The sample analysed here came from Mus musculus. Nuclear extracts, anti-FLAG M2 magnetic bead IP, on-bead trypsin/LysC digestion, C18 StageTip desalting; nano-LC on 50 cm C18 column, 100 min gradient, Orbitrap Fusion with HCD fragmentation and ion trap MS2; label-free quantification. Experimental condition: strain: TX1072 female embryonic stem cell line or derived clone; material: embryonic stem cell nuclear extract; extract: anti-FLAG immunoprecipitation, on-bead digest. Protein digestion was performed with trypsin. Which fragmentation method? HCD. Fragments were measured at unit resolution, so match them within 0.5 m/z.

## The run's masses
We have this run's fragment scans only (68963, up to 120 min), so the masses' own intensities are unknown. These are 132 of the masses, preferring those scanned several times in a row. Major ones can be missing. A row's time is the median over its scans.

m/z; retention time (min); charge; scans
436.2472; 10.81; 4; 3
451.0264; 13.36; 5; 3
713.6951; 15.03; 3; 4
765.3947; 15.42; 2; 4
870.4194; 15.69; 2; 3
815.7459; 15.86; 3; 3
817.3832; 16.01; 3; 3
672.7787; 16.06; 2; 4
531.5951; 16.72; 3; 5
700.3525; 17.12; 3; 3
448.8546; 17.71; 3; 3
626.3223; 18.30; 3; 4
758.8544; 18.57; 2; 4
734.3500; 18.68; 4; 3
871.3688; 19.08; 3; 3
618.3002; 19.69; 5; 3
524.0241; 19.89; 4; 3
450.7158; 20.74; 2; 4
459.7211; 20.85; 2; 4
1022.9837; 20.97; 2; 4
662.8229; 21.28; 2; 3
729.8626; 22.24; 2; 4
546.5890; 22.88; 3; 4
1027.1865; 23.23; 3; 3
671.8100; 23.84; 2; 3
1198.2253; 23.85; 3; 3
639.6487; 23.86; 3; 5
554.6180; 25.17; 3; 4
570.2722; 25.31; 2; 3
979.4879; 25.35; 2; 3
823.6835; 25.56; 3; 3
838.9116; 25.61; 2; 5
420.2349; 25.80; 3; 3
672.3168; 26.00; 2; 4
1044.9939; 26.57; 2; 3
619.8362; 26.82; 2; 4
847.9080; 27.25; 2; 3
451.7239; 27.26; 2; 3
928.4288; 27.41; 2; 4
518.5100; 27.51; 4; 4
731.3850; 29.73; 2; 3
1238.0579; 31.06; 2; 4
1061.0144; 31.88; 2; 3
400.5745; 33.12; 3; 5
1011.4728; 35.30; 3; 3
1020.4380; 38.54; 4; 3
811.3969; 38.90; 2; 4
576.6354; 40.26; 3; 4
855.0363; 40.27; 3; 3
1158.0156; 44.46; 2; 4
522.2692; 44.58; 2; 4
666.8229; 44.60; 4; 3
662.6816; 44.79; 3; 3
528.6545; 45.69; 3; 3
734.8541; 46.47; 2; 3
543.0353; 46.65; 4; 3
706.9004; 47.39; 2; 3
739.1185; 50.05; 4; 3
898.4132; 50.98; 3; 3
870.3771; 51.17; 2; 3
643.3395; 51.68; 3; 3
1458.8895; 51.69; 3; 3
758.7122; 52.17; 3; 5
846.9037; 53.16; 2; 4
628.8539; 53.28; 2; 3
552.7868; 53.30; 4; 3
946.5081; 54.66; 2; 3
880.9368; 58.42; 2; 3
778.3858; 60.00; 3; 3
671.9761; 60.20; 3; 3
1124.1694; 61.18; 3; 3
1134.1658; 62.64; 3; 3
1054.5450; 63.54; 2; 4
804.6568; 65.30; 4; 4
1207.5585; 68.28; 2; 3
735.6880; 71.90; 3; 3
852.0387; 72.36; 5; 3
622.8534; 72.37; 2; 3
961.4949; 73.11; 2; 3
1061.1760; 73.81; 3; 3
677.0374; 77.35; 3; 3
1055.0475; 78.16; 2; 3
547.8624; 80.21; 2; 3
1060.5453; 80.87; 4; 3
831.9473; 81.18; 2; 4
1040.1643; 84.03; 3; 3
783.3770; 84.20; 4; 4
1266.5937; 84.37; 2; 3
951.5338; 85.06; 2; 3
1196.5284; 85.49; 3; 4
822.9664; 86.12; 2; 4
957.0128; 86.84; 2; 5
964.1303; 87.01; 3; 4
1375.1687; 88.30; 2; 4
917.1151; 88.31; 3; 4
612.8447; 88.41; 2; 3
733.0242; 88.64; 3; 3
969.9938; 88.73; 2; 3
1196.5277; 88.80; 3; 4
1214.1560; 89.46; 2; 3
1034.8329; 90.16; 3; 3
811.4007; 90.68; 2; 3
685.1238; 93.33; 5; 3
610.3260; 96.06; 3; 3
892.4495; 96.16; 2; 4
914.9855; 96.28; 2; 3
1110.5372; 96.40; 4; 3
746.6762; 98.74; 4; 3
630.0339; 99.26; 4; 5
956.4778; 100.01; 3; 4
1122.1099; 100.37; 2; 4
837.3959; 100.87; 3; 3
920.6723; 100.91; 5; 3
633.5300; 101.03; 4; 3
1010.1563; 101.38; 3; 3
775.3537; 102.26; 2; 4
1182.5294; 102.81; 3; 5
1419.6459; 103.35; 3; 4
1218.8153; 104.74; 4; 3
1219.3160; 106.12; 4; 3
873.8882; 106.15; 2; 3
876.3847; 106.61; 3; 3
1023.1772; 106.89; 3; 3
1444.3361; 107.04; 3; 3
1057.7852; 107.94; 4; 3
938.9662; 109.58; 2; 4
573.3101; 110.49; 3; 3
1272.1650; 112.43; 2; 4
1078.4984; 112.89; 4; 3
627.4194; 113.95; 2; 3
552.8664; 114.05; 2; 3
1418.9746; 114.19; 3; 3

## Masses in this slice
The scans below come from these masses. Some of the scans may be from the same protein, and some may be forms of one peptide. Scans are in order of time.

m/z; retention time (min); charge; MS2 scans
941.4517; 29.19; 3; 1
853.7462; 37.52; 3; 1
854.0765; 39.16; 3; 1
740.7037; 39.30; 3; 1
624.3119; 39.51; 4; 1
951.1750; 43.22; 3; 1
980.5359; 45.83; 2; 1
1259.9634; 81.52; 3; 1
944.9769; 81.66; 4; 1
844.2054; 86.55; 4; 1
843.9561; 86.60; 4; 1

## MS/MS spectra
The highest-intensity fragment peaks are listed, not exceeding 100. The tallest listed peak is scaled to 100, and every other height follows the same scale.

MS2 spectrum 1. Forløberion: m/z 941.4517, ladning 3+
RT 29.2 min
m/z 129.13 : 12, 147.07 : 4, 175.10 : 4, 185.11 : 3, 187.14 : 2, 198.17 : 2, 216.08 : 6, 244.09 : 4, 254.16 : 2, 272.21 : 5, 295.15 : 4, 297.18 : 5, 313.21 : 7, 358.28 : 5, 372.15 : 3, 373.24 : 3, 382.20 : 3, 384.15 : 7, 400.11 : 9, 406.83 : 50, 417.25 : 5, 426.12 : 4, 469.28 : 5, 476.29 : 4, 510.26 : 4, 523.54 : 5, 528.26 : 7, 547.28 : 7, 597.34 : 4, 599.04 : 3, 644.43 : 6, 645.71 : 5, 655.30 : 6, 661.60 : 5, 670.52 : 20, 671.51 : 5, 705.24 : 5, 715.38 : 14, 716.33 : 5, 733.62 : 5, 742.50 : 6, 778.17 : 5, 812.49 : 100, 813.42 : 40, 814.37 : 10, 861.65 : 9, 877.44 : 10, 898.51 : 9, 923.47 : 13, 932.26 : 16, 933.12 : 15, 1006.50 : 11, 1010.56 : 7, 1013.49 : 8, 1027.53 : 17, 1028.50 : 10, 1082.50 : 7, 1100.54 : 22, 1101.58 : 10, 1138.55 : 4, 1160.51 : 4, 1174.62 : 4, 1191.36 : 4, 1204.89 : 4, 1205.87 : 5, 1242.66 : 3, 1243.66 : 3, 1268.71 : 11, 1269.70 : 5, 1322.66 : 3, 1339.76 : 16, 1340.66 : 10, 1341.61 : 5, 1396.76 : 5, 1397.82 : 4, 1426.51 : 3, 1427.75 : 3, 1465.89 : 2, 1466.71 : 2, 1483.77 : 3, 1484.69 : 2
Ion assignments: 175.10 is y1, 187.14 is y3++, 254.16 is y2-H2O, 272.21 is y2, 297.18 is b3-H2O, 358.28 is y7++, 406.83 is y8++, 476.29 is y4, 547.28 is y5, 655.30 is b6, 670.52 is y13++, 715.38 is y7, 716.33 is y7 M+1, 742.50 is b15++, 812.49 is y8, 861.65 is y17++, 898.51 is b18++, 923.47 is y9-NH3, 1010.56 is y10-NH3, 1013.49 is b10, 1027.53 is y10, 1028.50 is y10 M+1, 1082.50 is b11-H2O, 1100.54 is b11, 1101.58 is b11 M+1, 1242.66 is y12, 1243.66 is y12 M+1, 1268.71 is b13, 1269.70 is b13 M+1, 1322.66 is y13-NH3, 1339.76 is y13, 1340.66 is y13 M+1, 1396.76 is b14, 1397.82 is b14 M+1, 1483.77 is b15, 1484.69 is b15 M+1
Best candidate: AKDQPDGTSLSPAQSPSQSQPPAACTPR, probability 0.99
Protein: Myosin phosphatase Rho-interacting protein (Mprip, P97434)

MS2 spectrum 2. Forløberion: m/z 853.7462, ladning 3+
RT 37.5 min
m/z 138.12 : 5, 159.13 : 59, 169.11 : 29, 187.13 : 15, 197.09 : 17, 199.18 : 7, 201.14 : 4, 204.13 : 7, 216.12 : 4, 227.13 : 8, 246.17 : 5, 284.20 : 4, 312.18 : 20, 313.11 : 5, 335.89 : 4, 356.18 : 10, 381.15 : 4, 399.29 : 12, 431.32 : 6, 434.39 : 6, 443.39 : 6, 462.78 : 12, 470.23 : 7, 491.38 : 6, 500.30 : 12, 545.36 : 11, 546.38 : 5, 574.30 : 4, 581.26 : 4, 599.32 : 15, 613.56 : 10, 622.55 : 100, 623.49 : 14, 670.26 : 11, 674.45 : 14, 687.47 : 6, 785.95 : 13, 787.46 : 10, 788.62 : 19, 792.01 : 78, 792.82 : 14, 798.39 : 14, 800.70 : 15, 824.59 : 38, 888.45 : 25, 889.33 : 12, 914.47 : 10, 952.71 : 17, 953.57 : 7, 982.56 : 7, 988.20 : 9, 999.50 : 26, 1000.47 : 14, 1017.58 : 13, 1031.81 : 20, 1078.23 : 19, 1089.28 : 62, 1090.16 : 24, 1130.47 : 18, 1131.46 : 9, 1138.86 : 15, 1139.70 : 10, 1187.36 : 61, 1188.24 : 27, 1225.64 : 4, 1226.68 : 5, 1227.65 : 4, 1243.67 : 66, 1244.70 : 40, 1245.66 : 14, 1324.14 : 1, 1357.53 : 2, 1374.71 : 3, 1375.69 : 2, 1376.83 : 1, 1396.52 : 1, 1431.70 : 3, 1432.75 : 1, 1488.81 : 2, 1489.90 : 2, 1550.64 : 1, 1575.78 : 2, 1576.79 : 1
Ion assignments: 159.13 is a2, 169.11 is b2-H2O, 187.13 is b2, 216.12 is y4++, 246.17 is y2, 284.20 is b3, 356.18 is y3-H2O, 431.32 is y4, 470.23 is a5, 545.36 is y5, 546.38 is y5 M+1, 622.55 is y11++, 674.45 is y6, 787.46 is y7, 788.62 is y15++, 792.01 is y23+++, 888.45 is y8, 889.33 is y8 M+1, 952.71 is y18++, 988.20 is y19++, 1017.58 is y9, 1031.81 is y20++, 1089.28 is y21++, 1138.86 is y22++, 1187.36 is y23++, 1225.64 is y11-H2O, 1226.68 is y11-NH3, 1227.65 is y11-NH3 M+1, 1243.67 is y11, 1244.70 is y11 M+1, 1374.71 is y12, 1375.69 is y12 M+1, 1431.70 is y13, 1432.75 is y13 M+1, 1488.81 is y14, 1489.90 is y14 M+1, 1575.78 is y15, 1576.79 is y15 M+1
Best candidate: SVPVDSAEAQSGGMPEETLENGKVK, probability 0.99
Protein: ATP-dependent RNA helicase DDX18 (Ddx18, Q8K363)

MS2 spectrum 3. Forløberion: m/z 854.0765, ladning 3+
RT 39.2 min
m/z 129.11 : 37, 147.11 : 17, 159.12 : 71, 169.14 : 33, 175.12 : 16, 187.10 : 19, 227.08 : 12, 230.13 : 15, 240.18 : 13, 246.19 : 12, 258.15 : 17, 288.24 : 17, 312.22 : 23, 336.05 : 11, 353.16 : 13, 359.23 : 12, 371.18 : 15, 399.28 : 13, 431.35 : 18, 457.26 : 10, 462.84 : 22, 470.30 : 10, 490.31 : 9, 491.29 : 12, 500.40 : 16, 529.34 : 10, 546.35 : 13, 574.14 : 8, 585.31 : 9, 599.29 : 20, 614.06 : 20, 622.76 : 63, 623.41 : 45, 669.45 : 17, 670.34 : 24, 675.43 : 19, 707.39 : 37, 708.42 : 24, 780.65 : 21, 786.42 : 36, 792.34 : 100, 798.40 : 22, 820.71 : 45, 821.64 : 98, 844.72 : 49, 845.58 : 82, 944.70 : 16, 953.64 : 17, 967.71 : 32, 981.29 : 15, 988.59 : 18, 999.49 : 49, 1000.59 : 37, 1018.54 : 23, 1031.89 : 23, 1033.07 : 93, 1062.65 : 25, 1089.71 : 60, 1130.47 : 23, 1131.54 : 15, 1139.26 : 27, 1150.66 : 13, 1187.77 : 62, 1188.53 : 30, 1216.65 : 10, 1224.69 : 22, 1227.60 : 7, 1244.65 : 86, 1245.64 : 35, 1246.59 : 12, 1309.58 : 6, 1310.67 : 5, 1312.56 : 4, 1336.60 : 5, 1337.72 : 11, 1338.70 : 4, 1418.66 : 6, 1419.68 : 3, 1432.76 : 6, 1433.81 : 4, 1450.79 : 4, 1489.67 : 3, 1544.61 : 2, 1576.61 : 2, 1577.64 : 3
Relative to scan 2, the neutral mass is about 0.99 Da heavier. Shared peaks include scan 2's y4, y11++, y19++, y20++, y21++, y22++, y23++ and y23+++.
Ion assignments: 129.11 is y1-H2O, 147.11 is y1, 159.12 is a2, 169.14 is b2-H2O, 187.10 is b2, 246.19 is y2, 431.35 is y4, 470.30 is a5, 529.34 is y5-NH3, 546.35 is y5, 574.14 is y10++, 585.31 is b6, 622.76 is y11++, 675.43 is y6, 707.39 is b15++, 792.34 is y23+++, 988.59 is y19++, 1018.54 is y9, 1031.89 is y20++, 1089.71 is y21++, 1139.26 is y22++, 1187.77 is y23++, 1227.60 is y11-NH3, 1244.65 is y11, 1245.64 is y11 M+1, 1432.76 is y13, 1433.81 is y13 M+1, 1489.67 is y14, 1576.61 is y15
Best candidate: SVPVDSAEAQSGGMPEETLEN[Deamidated]GKVK, probability 0.98
Protein: ATP-dependent RNA helicase DDX18 (Ddx18, Q8K363)

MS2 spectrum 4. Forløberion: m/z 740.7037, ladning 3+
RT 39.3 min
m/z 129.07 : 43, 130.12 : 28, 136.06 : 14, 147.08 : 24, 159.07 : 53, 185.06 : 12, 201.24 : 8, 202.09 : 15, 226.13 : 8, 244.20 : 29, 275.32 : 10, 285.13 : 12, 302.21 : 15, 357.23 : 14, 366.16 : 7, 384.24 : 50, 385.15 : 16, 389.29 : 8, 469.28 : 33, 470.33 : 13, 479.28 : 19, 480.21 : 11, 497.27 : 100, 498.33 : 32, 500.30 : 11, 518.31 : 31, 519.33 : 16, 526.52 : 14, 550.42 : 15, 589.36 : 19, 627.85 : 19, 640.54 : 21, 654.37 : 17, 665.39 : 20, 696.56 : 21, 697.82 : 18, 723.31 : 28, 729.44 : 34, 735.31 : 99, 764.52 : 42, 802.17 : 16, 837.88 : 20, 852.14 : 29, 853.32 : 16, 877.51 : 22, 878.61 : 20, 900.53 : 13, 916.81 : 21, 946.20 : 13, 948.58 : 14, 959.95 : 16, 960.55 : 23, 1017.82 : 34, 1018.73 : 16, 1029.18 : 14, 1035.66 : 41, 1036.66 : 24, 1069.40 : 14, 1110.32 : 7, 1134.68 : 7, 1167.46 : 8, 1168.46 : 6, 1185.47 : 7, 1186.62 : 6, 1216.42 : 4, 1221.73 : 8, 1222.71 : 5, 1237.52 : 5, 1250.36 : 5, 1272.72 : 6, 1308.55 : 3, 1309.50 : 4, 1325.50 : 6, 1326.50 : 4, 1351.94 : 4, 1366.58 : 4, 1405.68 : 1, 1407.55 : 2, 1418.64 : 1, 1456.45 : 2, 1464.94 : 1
Ion assignments: 129.07 is y1-H2O, 147.08 is y1, 159.07 is imm. W, 275.32 is y2, 302.21 is b2, 389.29 is b3, 500.30 is b8++ or b4-H2O, 518.31 is b4 or y9++, 550.42 is y4, 627.85 is b11-H2O++, 640.54 is y17+++, 665.39 is y5, 764.52 is y6, 852.14 is y15++, 877.51 is y7, 916.81 is y16++, 948.58 is y8, 959.95 is y17++, 1017.82 is y18++, 1035.66 is y9, 1036.66 is y9 M+1, 1134.68 is y10, 1167.46 is b10-H2O, 1185.47 is b10, 1186.62 is b10 M+1, 1221.73 is y11, 1222.71 is y11 M+1, 1272.72 is b11, 1325.50 is b12-H2O, 1326.50 is b12-H2O M+1, 1464.94 is y13
Best candidate: WDSETHNESVSALVDKFKK, probability 0.99
Protein: Condensin complex subunit 2 (Ncaph, Q8C156)

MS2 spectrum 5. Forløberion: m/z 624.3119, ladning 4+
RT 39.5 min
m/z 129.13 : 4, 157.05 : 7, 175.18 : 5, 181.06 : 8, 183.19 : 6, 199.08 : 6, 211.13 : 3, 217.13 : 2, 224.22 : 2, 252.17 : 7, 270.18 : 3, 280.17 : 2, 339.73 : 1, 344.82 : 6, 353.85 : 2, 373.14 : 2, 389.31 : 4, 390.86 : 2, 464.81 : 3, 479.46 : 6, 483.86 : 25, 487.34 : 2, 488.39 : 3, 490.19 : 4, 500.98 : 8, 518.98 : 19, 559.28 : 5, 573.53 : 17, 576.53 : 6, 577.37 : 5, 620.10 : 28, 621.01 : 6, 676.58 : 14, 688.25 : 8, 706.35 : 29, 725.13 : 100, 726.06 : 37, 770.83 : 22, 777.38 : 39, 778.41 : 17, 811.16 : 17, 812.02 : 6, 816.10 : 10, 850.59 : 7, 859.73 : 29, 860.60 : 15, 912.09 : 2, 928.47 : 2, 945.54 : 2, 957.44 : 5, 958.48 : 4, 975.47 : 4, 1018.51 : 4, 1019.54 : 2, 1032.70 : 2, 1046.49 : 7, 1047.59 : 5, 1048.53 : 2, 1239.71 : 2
Ion assignments: 129.13 is a1, 175.18 is y1, 389.31 is b7++, 488.39 is b9++, 490.19 is b4, 518.98 is y9++, 559.28 is b5-H2O, 573.53 is y16+++, 576.53 is y10++, 676.58 is y12++, 688.25 is b6-H2O, 706.35 is b6, 725.13 is y13++, 777.38 is b7, 778.41 is b7 M+1, 811.16 is y15++, 859.73 is y16++, 957.44 is b9-H2O, 975.47 is b9, 1046.49 is b10, 1047.59 is b10 M+1
Best candidate: RDFASEAPTAPLSDACPLSPHRR, probability 0.99
Protein: Myosin phosphatase Rho-interacting protein (Mprip, P97434)

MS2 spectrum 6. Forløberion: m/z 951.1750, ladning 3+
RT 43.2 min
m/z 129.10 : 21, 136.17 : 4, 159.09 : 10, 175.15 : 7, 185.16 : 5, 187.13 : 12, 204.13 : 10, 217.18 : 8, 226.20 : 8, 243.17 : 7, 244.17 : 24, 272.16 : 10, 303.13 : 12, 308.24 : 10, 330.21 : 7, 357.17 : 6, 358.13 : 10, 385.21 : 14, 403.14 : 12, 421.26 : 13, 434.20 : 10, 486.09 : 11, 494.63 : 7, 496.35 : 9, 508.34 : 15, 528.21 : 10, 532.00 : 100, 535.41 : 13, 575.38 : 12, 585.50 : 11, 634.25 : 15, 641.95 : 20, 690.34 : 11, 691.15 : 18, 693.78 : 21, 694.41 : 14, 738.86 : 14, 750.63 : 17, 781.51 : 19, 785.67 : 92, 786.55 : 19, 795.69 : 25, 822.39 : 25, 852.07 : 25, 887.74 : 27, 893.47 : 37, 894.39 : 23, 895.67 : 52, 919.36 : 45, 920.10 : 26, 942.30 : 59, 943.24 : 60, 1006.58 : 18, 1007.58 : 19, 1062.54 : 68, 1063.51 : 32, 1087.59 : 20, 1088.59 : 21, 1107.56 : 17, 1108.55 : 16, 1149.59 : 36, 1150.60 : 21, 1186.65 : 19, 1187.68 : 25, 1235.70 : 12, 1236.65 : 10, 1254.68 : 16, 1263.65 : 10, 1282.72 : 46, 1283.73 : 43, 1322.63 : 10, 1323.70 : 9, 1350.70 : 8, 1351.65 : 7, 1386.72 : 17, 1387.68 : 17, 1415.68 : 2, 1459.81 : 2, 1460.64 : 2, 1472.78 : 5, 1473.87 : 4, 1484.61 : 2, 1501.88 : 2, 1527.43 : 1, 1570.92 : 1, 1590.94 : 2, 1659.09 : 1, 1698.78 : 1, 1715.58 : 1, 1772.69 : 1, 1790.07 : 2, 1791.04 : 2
Ion assignments: 175.15 is y1, 244.17 is y2-H2O, 357.17 is b6++, 496.35 is y4, 532.00 is y10++, 575.38 is y11++, 585.50 is b10++, 641.95 is b11++, 690.34 is b12++ or y19+++, 694.41 is b6-H2O, 738.86 is b13++, 781.51 is y7, 785.67 is y15++, 795.69 is b14++, 852.07 is b15++, 893.47 is b25+++, 895.67 is b16++, 1062.54 is y10, 1063.51 is y10 M+1, 1149.59 is y11, 1150.60 is y11 M+1, 1282.72 is b11, 1283.73 is b11 M+1, 1459.81 is b13-NH3, 1460.64 is b13-NH3 M+1, 1472.78 is y14, 1473.87 is y14 M+1, 1790.07 is b16, 1791.04 is b16 M+1
Best candidate: AKQDLRAEEQLPPLLSPPSPSTPHSR, probability 0.90
Protein: Myosin phosphatase Rho-interacting protein (Mprip, P97434)

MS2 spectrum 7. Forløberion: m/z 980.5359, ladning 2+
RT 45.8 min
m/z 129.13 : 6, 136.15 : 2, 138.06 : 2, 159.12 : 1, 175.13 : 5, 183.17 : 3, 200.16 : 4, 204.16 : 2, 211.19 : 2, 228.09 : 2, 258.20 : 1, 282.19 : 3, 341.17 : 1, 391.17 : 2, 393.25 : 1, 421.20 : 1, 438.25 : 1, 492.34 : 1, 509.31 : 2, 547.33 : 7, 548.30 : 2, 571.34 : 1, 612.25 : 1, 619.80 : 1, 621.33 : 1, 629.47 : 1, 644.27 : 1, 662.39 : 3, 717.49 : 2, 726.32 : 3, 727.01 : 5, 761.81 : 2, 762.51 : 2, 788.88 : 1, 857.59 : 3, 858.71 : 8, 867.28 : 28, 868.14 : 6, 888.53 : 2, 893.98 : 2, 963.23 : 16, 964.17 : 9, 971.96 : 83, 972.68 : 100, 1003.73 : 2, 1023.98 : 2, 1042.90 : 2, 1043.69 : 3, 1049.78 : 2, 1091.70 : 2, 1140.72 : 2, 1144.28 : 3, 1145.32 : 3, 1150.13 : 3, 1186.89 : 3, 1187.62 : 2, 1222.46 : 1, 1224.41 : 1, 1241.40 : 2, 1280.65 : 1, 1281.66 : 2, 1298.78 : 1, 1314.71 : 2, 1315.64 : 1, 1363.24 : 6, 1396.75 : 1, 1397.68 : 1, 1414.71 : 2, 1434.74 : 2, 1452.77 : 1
Ion assignments: 175.13 is y1, 200.16 is a2, 228.09 is b2, 547.33 is y4, 548.30 is y4 M+1, 662.39 is y5, 726.32 is y12++, 867.28 is y15++, 971.96 is precursor-H2O++, 1281.66 is b12-NH3
Best candidate: QVPIAPLHLSLEDRSER, probability 0.99
Protein: Myosin phosphatase Rho-interacting protein (Mprip, P97434)

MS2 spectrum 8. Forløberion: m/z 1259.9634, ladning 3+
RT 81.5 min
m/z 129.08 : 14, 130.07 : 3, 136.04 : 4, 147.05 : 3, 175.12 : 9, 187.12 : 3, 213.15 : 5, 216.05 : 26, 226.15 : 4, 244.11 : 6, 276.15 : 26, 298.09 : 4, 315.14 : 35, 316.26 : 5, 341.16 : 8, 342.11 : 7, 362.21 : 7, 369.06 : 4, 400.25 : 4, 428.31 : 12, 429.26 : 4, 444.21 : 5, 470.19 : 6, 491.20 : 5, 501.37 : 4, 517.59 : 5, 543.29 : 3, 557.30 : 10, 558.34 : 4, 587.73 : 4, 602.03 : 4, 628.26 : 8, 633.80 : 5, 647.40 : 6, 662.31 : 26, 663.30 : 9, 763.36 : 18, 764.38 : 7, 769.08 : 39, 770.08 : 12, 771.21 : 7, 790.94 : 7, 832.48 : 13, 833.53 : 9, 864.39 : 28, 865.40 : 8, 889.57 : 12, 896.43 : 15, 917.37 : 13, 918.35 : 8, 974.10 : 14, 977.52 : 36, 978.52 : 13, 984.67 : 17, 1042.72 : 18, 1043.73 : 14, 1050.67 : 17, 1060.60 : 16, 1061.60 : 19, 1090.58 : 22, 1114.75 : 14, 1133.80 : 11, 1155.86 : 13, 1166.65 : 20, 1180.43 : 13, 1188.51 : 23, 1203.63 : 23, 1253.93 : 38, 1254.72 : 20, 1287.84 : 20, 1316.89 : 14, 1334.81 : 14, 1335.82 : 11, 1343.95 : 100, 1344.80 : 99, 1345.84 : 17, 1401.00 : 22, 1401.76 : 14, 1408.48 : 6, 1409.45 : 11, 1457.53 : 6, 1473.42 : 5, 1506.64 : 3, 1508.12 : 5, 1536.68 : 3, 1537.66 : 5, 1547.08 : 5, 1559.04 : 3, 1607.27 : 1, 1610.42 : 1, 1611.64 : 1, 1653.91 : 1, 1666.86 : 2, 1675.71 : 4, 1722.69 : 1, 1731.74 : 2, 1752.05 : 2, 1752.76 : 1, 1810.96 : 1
Ion assignments: 175.12 is y1, 216.05 is b2, 276.15 is y2, 298.09 is b3-NH3, 315.14 is b3, 400.25 is a4, 428.31 is b4, 429.26 is b4 M+1, 557.30 is b5, 558.34 is b5 M+1, 662.31 is y6, 663.30 is y6 M+1, 763.36 is y7, 764.38 is y7 M+1, 832.48 is b7, 833.53 is b7 M+1, 864.39 is y8, 865.40 is y8 M+1, 896.43 is y16-H2O++ or b23+++, 974.10 is y17++, 977.52 is y9, 978.52 is y9 M+1, 984.67 is b17++, 1090.58 is y10, 1114.75 is b19++, 1203.63 is y11, 1253.93 is precursor-H2O+++, 1287.84 is b22++, 1316.89 is y23++, 1334.81 is y12, 1335.82 is y12 M+1, 1343.95 is b23++, 1401.00 is b24++, 1457.53 is b25++, 1473.42 is y26++
Best candidate: SQVIEKFEALDIEKAEHMETNMLILTTPSSDTR picked at isotope +1, probability 0.80 or SQVIEKFEALDIEKAEHMETN[Deamidated]MLILTTPSSDTR, probability 0.05
Protein: Myosin phosphatase Rho-interacting protein (Mprip, P97434)

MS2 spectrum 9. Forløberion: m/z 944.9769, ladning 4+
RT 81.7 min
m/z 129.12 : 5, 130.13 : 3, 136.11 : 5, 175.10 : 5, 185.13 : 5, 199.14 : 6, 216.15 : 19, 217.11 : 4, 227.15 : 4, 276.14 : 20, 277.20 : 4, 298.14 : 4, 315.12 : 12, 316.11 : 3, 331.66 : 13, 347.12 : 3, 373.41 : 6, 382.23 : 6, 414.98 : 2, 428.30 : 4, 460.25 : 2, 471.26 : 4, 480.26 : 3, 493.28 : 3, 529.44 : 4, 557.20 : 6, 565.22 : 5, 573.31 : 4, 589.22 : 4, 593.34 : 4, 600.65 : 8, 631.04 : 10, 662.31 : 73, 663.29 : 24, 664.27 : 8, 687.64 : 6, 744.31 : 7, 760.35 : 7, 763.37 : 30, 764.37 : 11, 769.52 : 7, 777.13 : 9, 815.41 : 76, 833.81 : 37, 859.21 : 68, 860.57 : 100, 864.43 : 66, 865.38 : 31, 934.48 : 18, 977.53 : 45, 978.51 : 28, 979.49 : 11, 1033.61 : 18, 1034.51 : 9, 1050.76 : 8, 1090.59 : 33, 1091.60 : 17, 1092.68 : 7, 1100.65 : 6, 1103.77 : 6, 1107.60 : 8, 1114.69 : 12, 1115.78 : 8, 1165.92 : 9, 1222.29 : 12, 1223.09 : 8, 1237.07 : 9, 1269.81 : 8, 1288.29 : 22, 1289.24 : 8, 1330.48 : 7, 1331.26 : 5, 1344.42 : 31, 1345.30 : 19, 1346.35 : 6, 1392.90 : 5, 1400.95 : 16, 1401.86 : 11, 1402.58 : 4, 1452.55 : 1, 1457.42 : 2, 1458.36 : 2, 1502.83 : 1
Ion assignments: 175.10 is y1, 199.14 is b2-NH3, 216.15 is b2, 276.14 is y2, 298.14 is b3-NH3, 315.12 is b3, 331.66 is y6++, 382.23 is y7++, 428.30 is b4, 460.25 is y4-H2O, 557.20 is b5, 565.22 is y5, 573.31 is b10++, 631.04 is b11++, 662.31 is y6, 663.29 is y6 M+1, 763.37 is y7, 764.37 is y7 M+1, 777.13 is b20+++, 815.41 is b21+++ or b7-NH3, 859.21 is b22+++, 864.43 is y8, 865.38 is y8 M+1, 934.48 is b24+++, 977.53 is y9, 978.51 is y9 M+1, 1090.59 is y10, 1091.60 is y10 M+1, 1114.69 is b19++, 1222.29 is b21++, 1344.42 is b23++, 1400.95 is b24++, 1457.42 is b25++, 1502.83 is b13
Best candidate: SQVIEKFEALDIEKAEHMETNMLILTTPSSDTR, probability 0.99
Protein: Myosin phosphatase Rho-interacting protein (Mprip, P97434)

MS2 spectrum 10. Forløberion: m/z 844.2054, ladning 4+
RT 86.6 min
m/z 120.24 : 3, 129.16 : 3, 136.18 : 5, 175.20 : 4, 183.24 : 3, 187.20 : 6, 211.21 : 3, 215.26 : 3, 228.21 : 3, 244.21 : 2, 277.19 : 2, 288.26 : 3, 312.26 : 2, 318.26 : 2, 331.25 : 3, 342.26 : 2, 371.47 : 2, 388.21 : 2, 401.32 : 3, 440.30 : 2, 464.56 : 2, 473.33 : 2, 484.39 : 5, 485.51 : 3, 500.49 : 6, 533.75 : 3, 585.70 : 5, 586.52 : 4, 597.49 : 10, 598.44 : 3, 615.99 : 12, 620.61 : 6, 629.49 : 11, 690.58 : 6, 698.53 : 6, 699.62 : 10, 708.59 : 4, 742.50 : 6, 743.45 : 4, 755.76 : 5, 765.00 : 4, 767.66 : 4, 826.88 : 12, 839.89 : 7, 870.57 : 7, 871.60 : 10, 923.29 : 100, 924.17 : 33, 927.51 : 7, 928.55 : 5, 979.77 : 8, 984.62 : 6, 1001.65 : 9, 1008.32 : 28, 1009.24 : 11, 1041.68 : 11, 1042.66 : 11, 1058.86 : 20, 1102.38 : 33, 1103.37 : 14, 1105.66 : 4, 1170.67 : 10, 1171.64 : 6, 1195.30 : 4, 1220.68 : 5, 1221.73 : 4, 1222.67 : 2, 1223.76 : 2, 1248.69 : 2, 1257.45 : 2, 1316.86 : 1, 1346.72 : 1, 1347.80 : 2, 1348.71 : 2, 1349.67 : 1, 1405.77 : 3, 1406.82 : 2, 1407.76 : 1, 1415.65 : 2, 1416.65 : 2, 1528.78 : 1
Ion assignments: 136.18 is imm. Y, 175.20 is y1, 288.26 is y2, 401.32 is y3, 484.39 is b4, 500.49 is y4, 597.49 is b5, 598.44 is b5 M+1, 615.99 is y16+++, 629.49 is y5, 698.53 is b6, 699.62 is b15-H2O++, 708.59 is b15++, 742.50 is y6, 765.00 is b16++, 767.66 is y13++, 870.57 is b8, 871.60 is y7, 923.29 is y16++, 927.51 is b9, 928.55 is b9 M+1, 979.77 is y17++, 1001.65 is y29+++, 1008.32 is y18++, 1041.68 is b11, 1058.86 is y19++, 1102.38 is y20++, 1105.66 is y9, 1170.67 is b12, 1171.64 is b12 M+1, 1195.30 is y22++, 1220.68 is y10, 1221.73 is y10 M+1, 1223.76 is y23++, 1348.71 is y11, 1349.67 is y11 M+1, 1405.77 is y12, 1406.82 is y12 M+1, 1415.65 is b15, 1416.65 is b15 M+1, 1528.78 is b16
Best candidate: LRTLLTGDGGGESTGLPLTQGKDAYELEVLLR picked at isotope +1, probability 0.90
Protein: Myosin phosphatase Rho-interacting protein (Mprip, P97434)

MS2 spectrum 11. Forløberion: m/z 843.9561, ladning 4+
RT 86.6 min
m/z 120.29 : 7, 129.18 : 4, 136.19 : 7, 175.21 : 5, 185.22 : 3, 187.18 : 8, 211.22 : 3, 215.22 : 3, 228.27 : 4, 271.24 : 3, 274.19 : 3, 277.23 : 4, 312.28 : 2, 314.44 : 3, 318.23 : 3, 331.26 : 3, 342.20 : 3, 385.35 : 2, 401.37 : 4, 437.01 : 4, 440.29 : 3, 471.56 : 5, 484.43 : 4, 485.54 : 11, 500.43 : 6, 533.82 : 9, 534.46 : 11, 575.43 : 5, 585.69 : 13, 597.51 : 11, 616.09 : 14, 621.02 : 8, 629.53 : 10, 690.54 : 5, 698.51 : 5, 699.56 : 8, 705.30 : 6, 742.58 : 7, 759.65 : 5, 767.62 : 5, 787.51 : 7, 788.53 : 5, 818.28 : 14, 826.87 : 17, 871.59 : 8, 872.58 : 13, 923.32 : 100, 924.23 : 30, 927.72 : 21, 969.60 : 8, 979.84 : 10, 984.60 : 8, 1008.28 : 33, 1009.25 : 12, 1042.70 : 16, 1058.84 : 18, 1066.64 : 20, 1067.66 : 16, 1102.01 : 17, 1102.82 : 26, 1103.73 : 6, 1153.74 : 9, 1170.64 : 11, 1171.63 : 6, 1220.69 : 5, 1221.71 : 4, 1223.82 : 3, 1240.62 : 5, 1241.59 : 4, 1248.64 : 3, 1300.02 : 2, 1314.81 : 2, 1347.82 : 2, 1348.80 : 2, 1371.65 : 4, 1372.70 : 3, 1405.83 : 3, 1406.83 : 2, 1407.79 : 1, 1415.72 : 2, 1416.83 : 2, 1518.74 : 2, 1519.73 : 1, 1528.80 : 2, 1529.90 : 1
Ion assignments: 136.19 is imm. Y, 175.21 is y1, 271.24 is y2-NH3, 401.37 is y3, 484.43 is b4, 500.43 is y4, 597.51 is b5, 616.09 is y16+++, 629.53 is y5, 698.51 is b6, 699.56 is b15-H2O++, 742.58 is y6, 767.62 is y13++, 818.28 is y14++, 871.59 is y7, 923.32 is y16++, 927.72 is b9, 979.84 is y17++, 1008.28 is y18++, 1058.84 is y19++, 1102.01 is y20++, 1153.74 is b12-NH3, 1170.64 is b12, 1171.63 is b12 M+1, 1220.69 is y10, 1221.71 is y10 M+1, 1223.82 is y23++, 1240.62 is b13-NH3, 1241.59 is b13-NH3 M+1, 1405.83 is y12, 1406.83 is y12 M+1, 1415.72 is b15, 1416.83 is b15 M+1, 1528.80 is b16, 1529.90 is b16 M+1
Best candidate: LRTLLTGDGGGESTGLPLTQGKDAYELEVLLR, probability 0.99
Protein: Myosin phosphatase Rho-interacting protein (Mprip, P97434)

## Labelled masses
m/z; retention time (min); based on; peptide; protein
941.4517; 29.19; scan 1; AKDQPDGTSLSPAQSPSQSQPPAACTPR; Mprip
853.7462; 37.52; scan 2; SVPVDSAEAQSGGMPEETLENGKVK; Ddx18
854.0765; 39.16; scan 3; SVPVDSAEAQSGGMPEETLEN[Deamidated]GKVK; Ddx18
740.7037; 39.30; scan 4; WDSETHNESVSALVDKFKK; Ncaph
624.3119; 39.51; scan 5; RDFASEAPTAPLSDACPLSPHRR; Mprip
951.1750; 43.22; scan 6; AKQDLRAEEQLPPLLSPPSPSTPHSR; Mprip
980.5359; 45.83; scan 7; QVPIAPLHLSLEDRSER; Mprip
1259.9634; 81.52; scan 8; SQVIEKFEALDIEKAEHMETNMLILTTPSSDTR picked at isotope +1 (modification uncertain); Mprip
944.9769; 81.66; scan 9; SQVIEKFEALDIEKAEHMETNMLILTTPSSDTR; Mprip
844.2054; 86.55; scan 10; LRTLLTGDGGGESTGLPLTQGKDAYELEVLLR picked at isotope +1; Mprip
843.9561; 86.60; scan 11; LRTLLTGDGGGESTGLPLTQGKDAYELEVLLR; Mprip

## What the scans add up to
- Scans 1, 5, 6, 7, 8, 9, 10 and 11: 6 peptides of Myosin phosphatase Rho-interacting protein (Mprip, P97434). These scans cover residues 211-238, 274-299, 301-333, 346-368, 652-668 and 875-906 of its 1024 residues.